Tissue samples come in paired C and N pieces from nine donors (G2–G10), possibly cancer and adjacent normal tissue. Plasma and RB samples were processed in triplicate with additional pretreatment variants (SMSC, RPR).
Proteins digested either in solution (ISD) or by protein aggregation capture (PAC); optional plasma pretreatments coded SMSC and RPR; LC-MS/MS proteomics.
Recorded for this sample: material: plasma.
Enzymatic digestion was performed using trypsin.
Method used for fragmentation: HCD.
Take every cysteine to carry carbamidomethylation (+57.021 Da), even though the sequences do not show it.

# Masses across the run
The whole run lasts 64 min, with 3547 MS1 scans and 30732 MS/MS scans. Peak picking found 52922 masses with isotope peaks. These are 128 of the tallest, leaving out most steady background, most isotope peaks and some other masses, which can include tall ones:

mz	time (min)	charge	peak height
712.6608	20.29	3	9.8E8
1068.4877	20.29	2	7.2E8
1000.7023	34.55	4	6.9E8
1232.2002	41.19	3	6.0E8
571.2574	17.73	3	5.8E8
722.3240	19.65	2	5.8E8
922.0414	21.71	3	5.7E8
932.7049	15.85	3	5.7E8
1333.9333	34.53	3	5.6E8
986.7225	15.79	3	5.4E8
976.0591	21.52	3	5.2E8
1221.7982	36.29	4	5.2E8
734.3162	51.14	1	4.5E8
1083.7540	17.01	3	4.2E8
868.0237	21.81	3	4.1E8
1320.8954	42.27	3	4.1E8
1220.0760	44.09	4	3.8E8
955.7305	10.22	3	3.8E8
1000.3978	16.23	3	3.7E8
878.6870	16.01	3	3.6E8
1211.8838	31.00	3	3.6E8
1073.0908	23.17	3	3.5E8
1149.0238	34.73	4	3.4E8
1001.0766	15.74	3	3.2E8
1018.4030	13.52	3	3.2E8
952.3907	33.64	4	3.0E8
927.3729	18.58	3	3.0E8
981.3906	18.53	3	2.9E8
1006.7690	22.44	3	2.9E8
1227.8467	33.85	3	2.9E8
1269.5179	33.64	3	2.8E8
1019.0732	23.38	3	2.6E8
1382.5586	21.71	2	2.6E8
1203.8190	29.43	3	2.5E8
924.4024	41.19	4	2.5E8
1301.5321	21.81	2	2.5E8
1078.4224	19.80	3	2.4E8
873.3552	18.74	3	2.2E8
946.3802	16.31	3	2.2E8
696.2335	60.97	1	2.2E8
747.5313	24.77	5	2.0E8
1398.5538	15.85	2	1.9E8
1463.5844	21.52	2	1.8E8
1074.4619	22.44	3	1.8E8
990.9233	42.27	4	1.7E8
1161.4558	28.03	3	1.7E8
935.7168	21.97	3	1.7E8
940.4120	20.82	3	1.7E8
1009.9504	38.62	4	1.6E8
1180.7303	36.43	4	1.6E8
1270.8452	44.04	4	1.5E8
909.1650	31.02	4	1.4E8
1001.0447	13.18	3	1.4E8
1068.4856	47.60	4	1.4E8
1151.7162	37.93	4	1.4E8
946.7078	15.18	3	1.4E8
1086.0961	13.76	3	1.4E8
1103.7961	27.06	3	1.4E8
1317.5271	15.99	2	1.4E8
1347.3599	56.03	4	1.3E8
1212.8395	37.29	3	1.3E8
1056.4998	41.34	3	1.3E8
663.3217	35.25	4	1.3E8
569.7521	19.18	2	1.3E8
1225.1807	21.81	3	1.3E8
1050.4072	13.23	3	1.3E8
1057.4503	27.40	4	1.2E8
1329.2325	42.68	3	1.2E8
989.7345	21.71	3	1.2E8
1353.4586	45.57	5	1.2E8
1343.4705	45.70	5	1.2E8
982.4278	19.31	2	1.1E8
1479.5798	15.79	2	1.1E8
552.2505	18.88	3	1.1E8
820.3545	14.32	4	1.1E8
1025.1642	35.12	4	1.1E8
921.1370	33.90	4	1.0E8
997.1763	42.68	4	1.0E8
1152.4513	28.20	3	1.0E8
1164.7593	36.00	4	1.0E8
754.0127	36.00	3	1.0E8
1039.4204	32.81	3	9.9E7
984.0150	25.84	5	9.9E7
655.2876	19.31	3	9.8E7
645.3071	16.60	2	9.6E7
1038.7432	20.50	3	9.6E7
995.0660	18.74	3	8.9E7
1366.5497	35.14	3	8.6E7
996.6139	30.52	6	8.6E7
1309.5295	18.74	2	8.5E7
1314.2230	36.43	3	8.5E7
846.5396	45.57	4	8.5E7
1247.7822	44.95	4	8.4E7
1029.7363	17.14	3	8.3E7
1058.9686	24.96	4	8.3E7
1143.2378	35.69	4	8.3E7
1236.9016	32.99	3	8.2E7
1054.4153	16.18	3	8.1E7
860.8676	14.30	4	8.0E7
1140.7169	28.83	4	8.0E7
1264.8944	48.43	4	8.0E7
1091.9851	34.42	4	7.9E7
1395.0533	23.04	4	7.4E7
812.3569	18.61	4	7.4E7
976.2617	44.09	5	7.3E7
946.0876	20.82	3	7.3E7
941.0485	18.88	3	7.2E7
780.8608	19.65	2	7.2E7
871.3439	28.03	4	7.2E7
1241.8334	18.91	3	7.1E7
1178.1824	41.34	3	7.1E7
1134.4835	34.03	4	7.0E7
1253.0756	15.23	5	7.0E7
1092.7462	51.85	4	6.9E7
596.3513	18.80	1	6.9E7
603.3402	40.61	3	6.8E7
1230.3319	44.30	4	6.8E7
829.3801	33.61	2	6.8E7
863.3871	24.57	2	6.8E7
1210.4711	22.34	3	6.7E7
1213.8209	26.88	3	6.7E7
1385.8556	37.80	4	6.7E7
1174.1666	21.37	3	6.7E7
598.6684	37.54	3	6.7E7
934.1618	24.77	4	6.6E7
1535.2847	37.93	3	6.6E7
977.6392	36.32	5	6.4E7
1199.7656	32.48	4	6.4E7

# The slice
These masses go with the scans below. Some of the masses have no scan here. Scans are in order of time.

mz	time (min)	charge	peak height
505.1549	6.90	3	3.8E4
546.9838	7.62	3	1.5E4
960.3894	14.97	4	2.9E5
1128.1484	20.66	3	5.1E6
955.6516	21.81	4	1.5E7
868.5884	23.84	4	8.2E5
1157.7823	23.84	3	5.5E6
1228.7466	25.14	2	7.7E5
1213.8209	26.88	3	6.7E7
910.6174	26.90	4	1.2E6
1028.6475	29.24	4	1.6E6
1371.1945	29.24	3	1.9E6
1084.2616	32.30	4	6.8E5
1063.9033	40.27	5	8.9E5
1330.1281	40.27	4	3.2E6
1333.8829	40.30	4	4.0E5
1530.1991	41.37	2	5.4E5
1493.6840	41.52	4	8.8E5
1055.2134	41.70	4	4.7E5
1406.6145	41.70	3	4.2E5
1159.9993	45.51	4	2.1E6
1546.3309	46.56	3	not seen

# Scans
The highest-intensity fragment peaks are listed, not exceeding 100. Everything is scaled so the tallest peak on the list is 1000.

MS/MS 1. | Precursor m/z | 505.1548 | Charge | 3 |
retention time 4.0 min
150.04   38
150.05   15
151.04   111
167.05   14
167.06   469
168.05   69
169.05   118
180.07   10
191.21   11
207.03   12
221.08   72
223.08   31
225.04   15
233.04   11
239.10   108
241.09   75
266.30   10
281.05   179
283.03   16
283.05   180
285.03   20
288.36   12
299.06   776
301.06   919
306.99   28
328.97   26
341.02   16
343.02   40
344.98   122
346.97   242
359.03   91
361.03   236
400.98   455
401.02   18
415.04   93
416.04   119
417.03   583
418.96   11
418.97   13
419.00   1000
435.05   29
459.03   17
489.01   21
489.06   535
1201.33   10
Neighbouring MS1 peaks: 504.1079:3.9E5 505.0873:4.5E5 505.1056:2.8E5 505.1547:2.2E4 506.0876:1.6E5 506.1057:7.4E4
Peaks accounted for: -
Sequence: no reliable match

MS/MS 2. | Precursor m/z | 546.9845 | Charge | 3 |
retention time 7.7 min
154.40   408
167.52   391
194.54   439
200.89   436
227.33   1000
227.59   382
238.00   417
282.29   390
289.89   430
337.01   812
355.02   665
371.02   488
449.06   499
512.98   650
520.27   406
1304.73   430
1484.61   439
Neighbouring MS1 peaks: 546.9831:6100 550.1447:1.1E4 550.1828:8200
Peaks accounted for: -
Sequence: unidentified

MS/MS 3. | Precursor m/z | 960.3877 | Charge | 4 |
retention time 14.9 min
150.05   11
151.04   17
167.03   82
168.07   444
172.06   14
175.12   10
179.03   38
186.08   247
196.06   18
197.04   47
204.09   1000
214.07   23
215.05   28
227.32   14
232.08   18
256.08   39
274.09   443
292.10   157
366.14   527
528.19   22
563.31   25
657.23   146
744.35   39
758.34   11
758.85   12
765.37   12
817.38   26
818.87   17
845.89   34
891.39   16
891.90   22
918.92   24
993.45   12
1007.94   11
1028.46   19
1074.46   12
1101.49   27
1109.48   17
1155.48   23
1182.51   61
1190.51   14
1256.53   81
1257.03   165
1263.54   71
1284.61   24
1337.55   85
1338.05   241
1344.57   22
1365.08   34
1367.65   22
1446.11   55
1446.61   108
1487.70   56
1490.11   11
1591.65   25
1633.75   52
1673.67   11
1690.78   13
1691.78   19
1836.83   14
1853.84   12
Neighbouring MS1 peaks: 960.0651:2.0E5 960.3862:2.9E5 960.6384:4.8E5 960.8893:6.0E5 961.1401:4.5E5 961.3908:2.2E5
Peaks accounted for: y1 +R = 175.12, y5 = 563.31, y7 +SD = 765.37, y9 +NN = 993.45, b7-H2O = 817.38, HexNAc-2H2O = 168.07, HexNAc-H2O = 186.08, HexNAc = 204.09, NeuAc-H2O = 274.09, NeuAc = 292.10, HexHexNAc = 366.14, Hex2HexNAc = 528.19, HexHexNAcNeuAc = 657.23, Y1++ = 744.35, Y2++ = 845.89, Y2+Fuc++ = 918.92, Y4++ = 1007.94, Y0 = 1284.61, Y1 = 1487.70, Y1+Fuc = 1633.75, Y2 = 1690.78, Y2+Fuc = 1836.83, Y2 isotope = 1691.78
Sequence: YKN[+2553.9097]NSDISSTR - 90%

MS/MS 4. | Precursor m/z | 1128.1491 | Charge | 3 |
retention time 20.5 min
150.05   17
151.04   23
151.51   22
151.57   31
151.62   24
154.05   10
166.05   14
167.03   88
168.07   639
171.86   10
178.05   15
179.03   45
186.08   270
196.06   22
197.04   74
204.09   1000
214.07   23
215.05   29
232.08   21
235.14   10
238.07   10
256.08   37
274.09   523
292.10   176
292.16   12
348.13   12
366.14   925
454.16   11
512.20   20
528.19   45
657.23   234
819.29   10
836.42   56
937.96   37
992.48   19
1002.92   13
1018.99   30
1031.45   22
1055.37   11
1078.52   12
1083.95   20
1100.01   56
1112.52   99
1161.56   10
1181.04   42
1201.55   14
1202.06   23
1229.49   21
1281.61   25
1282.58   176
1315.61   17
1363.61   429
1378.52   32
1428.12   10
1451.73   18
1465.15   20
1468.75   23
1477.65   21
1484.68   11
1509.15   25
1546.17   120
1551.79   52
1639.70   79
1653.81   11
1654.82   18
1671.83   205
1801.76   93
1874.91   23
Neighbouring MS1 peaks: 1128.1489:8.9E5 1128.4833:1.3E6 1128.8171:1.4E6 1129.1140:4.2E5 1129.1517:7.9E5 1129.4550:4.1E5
Peaks accounted for: -
Sequence: unknown

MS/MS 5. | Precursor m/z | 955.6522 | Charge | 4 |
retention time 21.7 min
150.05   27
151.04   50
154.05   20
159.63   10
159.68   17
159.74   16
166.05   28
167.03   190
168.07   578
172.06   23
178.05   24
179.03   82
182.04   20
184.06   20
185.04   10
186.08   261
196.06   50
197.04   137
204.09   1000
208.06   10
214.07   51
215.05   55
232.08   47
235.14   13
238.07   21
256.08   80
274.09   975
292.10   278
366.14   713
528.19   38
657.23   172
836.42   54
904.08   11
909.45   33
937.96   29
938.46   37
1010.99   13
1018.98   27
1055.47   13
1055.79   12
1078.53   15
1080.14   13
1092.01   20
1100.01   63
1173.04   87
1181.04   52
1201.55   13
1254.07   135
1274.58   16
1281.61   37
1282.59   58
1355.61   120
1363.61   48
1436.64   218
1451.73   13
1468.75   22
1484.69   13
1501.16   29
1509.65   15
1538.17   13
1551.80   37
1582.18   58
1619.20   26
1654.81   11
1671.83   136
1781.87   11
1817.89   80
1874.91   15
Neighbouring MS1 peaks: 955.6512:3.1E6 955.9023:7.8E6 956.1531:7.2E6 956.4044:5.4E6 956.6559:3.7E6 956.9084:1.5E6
Peaks accounted for: -
Sequence: unassigned

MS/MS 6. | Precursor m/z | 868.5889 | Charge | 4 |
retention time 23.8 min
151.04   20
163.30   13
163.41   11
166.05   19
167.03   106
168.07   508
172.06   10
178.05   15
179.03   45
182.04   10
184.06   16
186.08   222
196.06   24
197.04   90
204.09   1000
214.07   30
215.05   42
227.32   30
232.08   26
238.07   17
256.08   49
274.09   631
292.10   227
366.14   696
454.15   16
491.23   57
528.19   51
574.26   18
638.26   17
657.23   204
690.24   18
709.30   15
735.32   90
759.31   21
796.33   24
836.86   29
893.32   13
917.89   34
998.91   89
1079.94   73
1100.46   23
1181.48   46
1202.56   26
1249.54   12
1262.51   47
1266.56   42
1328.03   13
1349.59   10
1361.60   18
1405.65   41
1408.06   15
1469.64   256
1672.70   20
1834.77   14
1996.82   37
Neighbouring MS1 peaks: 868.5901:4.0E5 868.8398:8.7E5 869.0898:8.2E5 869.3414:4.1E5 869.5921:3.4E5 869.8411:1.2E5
Peaks accounted for: y4 = 491.23, y5 +M[+15.9949] = 638.26, y6 +A = 709.30, y7 +S = 796.33, y5-CH4SO = 574.26, b7-NH3 = 759.31, HexNAc-2H2O = 168.07, HexNAc-H2O = 186.08, HexNAc = 204.09, NeuAc-H2O = 274.09, NeuAc = 292.10, HexHexNAc = 366.14, Hex2HexNAc = 528.19, HexHexNAcNeuAc = 657.23, Y1++ = 735.32, Y2++ = 836.86, Y3++ = 917.89, Y4++ = 998.91, Y5++ = 1079.94, Y0 = 1266.56, Y1 = 1469.64, Y2 = 1672.70, Y3 = 1834.77, Y4 = 1996.82
Sequence: LGN[+2204.7724]WSAM[+15.9949]PSCK - 90%

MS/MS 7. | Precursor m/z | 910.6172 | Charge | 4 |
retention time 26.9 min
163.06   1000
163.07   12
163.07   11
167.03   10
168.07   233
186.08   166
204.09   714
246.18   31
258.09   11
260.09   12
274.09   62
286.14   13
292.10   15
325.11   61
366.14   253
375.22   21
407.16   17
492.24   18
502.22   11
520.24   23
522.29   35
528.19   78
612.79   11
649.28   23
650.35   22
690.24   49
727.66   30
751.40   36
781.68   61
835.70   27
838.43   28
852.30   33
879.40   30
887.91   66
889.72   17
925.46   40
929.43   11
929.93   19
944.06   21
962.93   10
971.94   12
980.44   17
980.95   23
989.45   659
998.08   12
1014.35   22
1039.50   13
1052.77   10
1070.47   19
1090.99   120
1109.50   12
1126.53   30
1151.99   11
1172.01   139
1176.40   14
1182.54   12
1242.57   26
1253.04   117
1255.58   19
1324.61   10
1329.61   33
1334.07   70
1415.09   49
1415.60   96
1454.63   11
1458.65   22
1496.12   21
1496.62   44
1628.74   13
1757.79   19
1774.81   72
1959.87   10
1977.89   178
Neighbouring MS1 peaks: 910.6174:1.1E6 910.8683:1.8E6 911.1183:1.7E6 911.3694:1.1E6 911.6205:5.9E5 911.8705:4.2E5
Peaks accounted for: y2 +VK = 246.18, y3 +E = 375.22, y4 +F = 522.29, y5 +Q = 650.35, y6 +T = 751.40, y7 +S = 838.43, y8 +S = 925.46, y9 +N = 1039.50, y10 +S = 1126.53, y11 +E = 1255.58, b4 = 407.16, b5 +L = 520.24, b6 +E = 649.28, y10-NH3 = 1109.50, a5 = 492.24, HexNAc-2H2O = 168.07, HexNAc-H2O = 186.08, HexNAc = 204.09, HexHexNAc = 366.14, Hex2HexNAc = 528.19, Y2+++ = 727.66, Y3+++ = 781.68, Y4+++ = 835.70, Y0++ = 887.91, Y5+++ = 889.72, Y1++ = 989.45, Y2++ = 1090.99, Y3++ = 1172.01, Y4++ = 1253.04, Y5++ = 1334.07, Y0 = 1774.81, Y1 = 1977.89, internal SDG = 260.09, internal DGL = 286.14
Sequence: FSDGLESNSSTQFEVK plus an N-glycan near 1865 Da; its composition is open - 90%

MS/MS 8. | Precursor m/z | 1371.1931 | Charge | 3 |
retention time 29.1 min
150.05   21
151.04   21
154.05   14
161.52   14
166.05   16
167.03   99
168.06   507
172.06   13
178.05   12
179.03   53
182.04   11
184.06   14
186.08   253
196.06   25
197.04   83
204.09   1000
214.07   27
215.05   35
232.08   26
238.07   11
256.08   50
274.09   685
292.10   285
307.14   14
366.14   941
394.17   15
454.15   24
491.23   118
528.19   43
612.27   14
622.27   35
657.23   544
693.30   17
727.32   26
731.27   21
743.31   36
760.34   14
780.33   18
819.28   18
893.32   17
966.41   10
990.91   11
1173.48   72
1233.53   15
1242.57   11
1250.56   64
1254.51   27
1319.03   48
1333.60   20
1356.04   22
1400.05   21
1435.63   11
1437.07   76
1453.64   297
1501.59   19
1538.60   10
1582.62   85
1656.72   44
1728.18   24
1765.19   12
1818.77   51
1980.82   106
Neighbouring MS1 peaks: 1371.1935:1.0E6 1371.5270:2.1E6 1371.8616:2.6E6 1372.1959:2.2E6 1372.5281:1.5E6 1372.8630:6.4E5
Peaks accounted for: y2 +CK = 307.14, y3 +S = 394.17, y4 +P = 491.23, y5 +M = 622.27, y6 +A = 693.30, y7 +S = 780.33, y8 +W = 966.41, b7 = 760.34, b6-NH3 = 612.27, b7-NH3 = 743.31, HexNAc-2H2O = 168.06, HexNAc-H2O = 186.08, HexNAc = 204.09, NeuAc-H2O = 274.09, NeuAc = 292.10, HexHexNAc = 366.14, Hex2HexNAc = 528.19, HexHexNAcNeuAc = 657.23, Y1++ = 727.32, Y4++ = 990.91, Y0 = 1250.56, Y1 = 1453.64, Y2 = 1656.72, Y3 = 1818.77, Y4 = 1980.82
Sequence: LGN[+2861.0001]WSAMPSCK - 90%

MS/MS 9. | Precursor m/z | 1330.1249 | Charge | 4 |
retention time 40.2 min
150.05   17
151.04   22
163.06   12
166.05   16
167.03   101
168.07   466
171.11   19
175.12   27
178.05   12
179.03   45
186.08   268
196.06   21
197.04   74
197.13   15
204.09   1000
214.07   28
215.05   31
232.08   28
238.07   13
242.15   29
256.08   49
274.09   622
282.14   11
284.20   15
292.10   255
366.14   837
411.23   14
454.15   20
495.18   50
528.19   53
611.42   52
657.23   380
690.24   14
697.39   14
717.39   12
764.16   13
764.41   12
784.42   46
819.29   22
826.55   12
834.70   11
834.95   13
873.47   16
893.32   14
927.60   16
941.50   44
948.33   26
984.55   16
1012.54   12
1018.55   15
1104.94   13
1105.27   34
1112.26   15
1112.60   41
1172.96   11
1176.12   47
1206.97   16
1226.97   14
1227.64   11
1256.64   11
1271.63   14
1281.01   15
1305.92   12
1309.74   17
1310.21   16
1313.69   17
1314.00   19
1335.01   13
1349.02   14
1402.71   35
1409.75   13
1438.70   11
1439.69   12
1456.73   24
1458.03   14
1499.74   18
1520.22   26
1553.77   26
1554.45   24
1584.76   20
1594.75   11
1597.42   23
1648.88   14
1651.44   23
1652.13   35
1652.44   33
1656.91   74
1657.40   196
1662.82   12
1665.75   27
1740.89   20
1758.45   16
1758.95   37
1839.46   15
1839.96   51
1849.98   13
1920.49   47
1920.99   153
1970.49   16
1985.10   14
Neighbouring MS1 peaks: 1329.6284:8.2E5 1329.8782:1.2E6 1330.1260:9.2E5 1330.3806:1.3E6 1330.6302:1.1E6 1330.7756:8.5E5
Peaks accounted for: y1 +R = 175.12, y5 = 611.42, y7 +SK = 826.55, y8 +T = 927.60, b2 +AV = 171.11, b3 +L = 284.20, HexNAc-2H2O = 168.07, HexNAc-H2O = 186.08, HexNAc = 204.09, NeuAc-H2O = 274.09, NeuAc = 292.10, HexHexNAc = 366.14, Hex2HexNAc = 528.19, HexHexNAcNeuAc = 657.23, Y1+++ = 1104.94, Y2++ = 1758.45, Y3++ = 1839.46, Y4++ = 1920.49, internal LQ = 242.15, Y1+++ isotope = 1105.27, Y2++ isotope = 1758.95, Y3++ isotope = 1839.96, Y4++ isotope = 1920.99
Sequence: AVLQLNEEGVDTAGSTGVTLNLTSKPIILR plus an N-glycan near 2206 Da; its composition is open, taking the precursor as the M+2 isotope peak - 90%

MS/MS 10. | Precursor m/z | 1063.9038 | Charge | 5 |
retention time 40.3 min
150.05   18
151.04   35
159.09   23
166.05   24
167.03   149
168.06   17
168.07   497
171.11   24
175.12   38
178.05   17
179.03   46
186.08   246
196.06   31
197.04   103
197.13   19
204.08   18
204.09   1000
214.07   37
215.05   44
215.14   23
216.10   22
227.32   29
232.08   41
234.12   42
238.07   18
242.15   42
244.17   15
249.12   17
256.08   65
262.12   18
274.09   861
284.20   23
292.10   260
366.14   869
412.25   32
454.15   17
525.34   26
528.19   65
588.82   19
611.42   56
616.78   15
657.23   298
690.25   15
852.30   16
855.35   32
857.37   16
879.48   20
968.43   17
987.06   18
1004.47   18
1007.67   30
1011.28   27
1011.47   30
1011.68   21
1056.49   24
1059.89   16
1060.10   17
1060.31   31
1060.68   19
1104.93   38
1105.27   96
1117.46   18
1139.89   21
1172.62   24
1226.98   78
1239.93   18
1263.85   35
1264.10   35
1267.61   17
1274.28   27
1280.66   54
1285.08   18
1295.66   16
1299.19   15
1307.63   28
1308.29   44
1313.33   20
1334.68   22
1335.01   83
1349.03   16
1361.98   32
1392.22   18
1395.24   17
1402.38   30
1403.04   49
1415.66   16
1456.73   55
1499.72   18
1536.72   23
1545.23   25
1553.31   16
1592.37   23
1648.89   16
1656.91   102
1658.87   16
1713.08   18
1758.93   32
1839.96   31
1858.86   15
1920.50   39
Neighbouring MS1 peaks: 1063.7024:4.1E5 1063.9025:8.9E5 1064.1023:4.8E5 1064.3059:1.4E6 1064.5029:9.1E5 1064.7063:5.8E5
Peaks accounted for: y1 +R = 175.12, y5 = 611.42, b2 +AV = 171.11, b3 +L = 284.20, b4 +Q = 412.25, b5 +L = 525.34, HexNAc-2H2O = 168.07, HexNAc-H2O = 186.08, HexNAc = 204.09, NeuAc-H2O = 274.09, NeuAc = 292.10, HexHexNAc = 366.14, Hex2HexNAc = 528.19, HexHexNAcNeuAc = 657.23, Y1+++ = 1104.93, Y2+++ = 1172.62, Y4+++ = 1280.66, Y5+++ = 1334.68, Y4++ = 1920.50, internal TL-H2O = 197.13, internal TL = 215.14, internal AGS = 216.10, internal LQ = 242.15, Y1+++ isotope = 1105.27, Y5+++ isotope = 1335.01
Sequence: AVLQLNEEGVDTAGSTGVTLN[+2204.7724]LTSKPIILR isolated at M+1 - 90%

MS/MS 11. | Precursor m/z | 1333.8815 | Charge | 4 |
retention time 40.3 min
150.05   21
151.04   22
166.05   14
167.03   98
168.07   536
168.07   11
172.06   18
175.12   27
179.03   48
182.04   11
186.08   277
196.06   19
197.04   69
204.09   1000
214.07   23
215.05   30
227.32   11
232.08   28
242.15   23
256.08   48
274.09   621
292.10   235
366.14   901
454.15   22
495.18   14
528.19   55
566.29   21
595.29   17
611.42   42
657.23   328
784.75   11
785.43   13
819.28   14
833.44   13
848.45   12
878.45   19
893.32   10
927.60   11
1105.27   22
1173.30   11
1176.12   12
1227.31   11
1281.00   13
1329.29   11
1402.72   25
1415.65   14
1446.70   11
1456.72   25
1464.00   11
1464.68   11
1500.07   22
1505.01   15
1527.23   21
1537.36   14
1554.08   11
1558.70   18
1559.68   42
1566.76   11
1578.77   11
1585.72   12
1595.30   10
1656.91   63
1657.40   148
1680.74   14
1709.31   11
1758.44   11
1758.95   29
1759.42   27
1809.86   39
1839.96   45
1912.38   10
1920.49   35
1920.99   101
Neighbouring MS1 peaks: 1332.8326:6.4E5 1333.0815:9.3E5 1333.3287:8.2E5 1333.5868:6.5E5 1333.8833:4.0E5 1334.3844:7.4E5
Peaks accounted for: -
Sequence: no confident match

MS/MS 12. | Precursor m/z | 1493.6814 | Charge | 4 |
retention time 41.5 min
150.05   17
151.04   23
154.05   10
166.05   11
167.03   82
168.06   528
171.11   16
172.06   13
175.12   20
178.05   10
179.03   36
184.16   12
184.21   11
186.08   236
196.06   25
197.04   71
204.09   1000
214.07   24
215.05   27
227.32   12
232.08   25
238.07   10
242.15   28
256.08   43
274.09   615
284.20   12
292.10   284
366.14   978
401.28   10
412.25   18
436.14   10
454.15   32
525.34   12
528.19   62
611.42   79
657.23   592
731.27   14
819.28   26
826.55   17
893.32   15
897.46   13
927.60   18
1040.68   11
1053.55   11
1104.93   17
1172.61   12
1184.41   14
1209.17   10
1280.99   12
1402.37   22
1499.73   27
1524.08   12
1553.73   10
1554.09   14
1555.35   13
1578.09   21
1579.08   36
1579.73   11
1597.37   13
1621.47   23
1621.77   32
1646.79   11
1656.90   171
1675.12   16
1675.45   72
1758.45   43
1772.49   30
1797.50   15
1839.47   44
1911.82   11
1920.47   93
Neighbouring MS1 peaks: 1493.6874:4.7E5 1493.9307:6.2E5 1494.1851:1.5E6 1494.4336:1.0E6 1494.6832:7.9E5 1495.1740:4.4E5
Peaks accounted for: y1 +R = 175.12, y3 +IL = 401.28, y5 +PI = 611.42, y7 +SK = 826.55, y8 +T = 927.60, y9 +L = 1040.68, b2 +AV = 171.11, b3 +L = 284.20, b4 +Q = 412.25, b5 +L = 525.34, b8 +NEE = 897.46, b10 +GV = 1053.55, HexNAc-2H2O = 168.06, HexNAc-H2O = 186.08, HexNAc = 204.09, NeuAc-H2O = 274.09, NeuAc = 292.10, HexHexNAc = 366.14, Hex2HexNAc = 528.19, HexHexNAcNeuAc = 657.23, Y1+++ = 1104.93, Y2+++ = 1172.61, Y0++ = 1555.35, Y1++ = 1656.90, Y3++ = 1839.47, Y4++ = 1920.47, internal LQ = 242.15
Sequence: AVLQLNEEGVDTAGSTGVTLN[+2861.0001]LTSKPIILR isolated at M+1 - 90%

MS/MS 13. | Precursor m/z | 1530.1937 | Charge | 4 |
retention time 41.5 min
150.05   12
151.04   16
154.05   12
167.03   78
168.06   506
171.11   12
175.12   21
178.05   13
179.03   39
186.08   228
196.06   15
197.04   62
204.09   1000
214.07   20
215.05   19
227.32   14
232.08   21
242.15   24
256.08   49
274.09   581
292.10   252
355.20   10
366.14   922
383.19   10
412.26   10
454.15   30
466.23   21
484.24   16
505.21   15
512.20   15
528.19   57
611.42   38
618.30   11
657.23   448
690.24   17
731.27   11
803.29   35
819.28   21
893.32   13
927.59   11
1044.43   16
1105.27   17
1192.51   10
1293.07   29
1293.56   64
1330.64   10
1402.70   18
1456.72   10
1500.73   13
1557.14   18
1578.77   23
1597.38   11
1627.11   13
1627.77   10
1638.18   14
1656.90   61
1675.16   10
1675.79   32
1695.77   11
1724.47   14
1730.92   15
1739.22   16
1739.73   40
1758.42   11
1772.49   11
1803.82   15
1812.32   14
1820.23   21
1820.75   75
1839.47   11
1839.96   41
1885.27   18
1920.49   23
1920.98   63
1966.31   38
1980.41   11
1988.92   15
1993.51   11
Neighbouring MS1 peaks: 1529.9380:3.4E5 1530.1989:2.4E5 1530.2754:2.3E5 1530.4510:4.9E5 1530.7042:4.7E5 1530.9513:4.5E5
Peaks accounted for: -
Sequence: unidentified

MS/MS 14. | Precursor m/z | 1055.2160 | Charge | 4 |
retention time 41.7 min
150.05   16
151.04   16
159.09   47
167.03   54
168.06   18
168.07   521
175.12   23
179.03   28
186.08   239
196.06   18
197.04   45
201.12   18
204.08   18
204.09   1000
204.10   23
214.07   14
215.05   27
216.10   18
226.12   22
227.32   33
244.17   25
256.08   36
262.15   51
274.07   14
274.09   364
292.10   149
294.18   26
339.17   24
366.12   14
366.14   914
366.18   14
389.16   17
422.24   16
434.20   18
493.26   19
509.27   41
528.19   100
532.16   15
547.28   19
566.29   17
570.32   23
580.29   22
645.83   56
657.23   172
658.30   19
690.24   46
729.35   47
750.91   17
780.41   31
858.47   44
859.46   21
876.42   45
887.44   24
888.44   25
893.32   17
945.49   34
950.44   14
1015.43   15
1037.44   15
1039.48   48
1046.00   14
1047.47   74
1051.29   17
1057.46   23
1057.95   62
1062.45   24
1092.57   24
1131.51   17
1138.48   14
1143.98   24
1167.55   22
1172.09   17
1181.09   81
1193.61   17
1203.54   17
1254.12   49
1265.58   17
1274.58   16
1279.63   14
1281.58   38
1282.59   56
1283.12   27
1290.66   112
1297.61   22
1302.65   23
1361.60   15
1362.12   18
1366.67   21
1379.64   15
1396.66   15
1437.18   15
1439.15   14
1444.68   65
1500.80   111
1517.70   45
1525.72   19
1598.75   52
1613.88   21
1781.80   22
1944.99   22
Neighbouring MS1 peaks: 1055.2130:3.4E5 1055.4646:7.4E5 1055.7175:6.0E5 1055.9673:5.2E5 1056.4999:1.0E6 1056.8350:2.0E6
Peaks accounted for: y1 +R = 175.12, y2 +S = 262.15, y4 +GD = 434.20, y5 +L = 547.28, y8 +PTL = 858.47, y9 +S = 945.49, y10 +F = 1092.57, y11 +T = 1193.61, y12 +P = 1290.66, y12++ = 645.83, y14 +PL = 1500.80, y14++ = 750.91, y15 +L = 1613.88, y18 +SED = 1944.99, b6 = 658.30, HexNAc-2H2O = 168.07, HexNAc-H2O = 186.08, HexNAc = 204.09, NeuAc-H2O = 274.09, NeuAc = 292.10, HexHexNAc = 366.14, Hex2HexNAc = 528.19, HexHexNAcNeuAc = 657.23, Y1++ = 1181.09, Y1+Fuc++ = 1254.12, Y4++ = 1444.68, Y5++ = 1525.72
Sequence: N[+2059.7349]VSEDLPLPTFSPTLLGDSR - 90%

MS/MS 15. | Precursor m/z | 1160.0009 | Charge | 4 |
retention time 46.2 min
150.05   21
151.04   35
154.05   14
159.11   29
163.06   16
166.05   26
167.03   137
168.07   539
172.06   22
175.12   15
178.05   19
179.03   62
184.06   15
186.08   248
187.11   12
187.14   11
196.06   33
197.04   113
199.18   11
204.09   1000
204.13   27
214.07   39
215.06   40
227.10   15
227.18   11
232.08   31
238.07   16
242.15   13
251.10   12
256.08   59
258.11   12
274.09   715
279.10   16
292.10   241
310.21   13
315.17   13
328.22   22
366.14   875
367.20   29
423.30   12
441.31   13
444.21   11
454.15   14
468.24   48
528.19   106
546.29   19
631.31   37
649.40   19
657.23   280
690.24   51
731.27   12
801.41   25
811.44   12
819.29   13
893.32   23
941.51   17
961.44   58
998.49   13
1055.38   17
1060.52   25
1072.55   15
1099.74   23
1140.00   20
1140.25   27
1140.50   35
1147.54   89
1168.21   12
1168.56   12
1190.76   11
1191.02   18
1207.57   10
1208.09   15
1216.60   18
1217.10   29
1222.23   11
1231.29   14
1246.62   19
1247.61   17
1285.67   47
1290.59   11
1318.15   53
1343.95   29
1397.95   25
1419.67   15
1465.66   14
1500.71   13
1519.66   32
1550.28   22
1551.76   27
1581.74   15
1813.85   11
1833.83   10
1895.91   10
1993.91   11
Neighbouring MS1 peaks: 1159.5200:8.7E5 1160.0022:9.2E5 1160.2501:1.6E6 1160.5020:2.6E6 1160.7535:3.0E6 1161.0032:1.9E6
Peaks accounted for: y1 +R = 175.12, b2 +LL = 227.18, b3 +T = 328.22, b4 +I = 441.31, b8 = 941.51, b3-H2O = 310.21, b4-H2O = 423.30, a2 = 199.18, HexNAc-2H2O = 168.07, HexNAc-H2O = 186.08, HexNAc = 204.09, NeuAc-H2O = 274.09, NeuAc = 292.10, HexHexNAc = 366.14, Hex2HexNAc = 528.19, HexHexNAcNeuAc = 657.23, Y2++ = 1500.71, Y3++ = 1581.74
Sequence: LLTIEEELVQN[+2042.7196]GTLATSSSSCDAR - 90%

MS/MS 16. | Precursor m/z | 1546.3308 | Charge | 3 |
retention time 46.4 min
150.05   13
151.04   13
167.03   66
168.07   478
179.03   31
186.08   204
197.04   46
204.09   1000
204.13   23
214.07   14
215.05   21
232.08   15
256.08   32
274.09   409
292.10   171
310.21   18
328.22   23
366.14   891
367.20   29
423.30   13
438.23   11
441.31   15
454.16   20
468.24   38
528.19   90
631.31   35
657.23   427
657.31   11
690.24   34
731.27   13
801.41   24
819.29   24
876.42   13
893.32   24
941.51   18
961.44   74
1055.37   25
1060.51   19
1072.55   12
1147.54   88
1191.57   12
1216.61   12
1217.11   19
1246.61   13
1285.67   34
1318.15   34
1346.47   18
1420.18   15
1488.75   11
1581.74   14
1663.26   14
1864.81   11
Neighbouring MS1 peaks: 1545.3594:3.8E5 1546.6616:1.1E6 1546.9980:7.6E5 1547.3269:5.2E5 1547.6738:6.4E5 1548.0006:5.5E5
Peaks accounted for: -
Sequence: unidentified

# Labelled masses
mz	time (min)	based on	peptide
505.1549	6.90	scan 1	unassigned
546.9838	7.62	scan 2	unassigned
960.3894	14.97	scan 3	YKN[+2553.9097]NSDISSTR
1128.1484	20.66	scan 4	unassigned
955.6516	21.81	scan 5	unassigned
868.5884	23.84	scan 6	LGN[+2204.7724]WSAM[+15.9949]PSCK
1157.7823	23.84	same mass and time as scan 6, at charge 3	LGN[+2204.7724]WSAM[+15.9949]PSCK
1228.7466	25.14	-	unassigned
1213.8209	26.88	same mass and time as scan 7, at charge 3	FSDGLESNSSTQFEVK carrying about 1865 Da of N-glycan of unsettled composition
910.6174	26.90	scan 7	FSDGLESNSSTQFEVK with an N-glycan of about 1865 Da, composition not settled
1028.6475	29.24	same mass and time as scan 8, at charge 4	LGN[+2861.0001]WSAMPSCK
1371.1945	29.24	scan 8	LGN[+2861.0001]WSAMPSCK
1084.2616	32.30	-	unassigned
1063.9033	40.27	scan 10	AVLQLNEEGVDTAGSTGVTLN[+2204.7724]LTSKPIILR isolated at M+1
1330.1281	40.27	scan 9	AVLQLNEEGVDTAGSTGVTLNLTSKPIILR carrying about 2206 Da of N-glycan of unsettled composition, taking the precursor as the M+2 isotope peak
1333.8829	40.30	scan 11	unassigned
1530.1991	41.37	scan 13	unassigned
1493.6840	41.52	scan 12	AVLQLNEEGVDTAGSTGVTLN[+2861.0001]LTSKPIILR isolated at M+1
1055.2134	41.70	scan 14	N[+2059.7349]VSEDLPLPTFSPTLLGDSR
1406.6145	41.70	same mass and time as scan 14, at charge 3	N[+2059.7349]VSEDLPLPTFSPTLLGDSR
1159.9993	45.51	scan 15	LLTIEEELVQN[+2042.7196]GTLATSSSSCDAR
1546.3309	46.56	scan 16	unassigned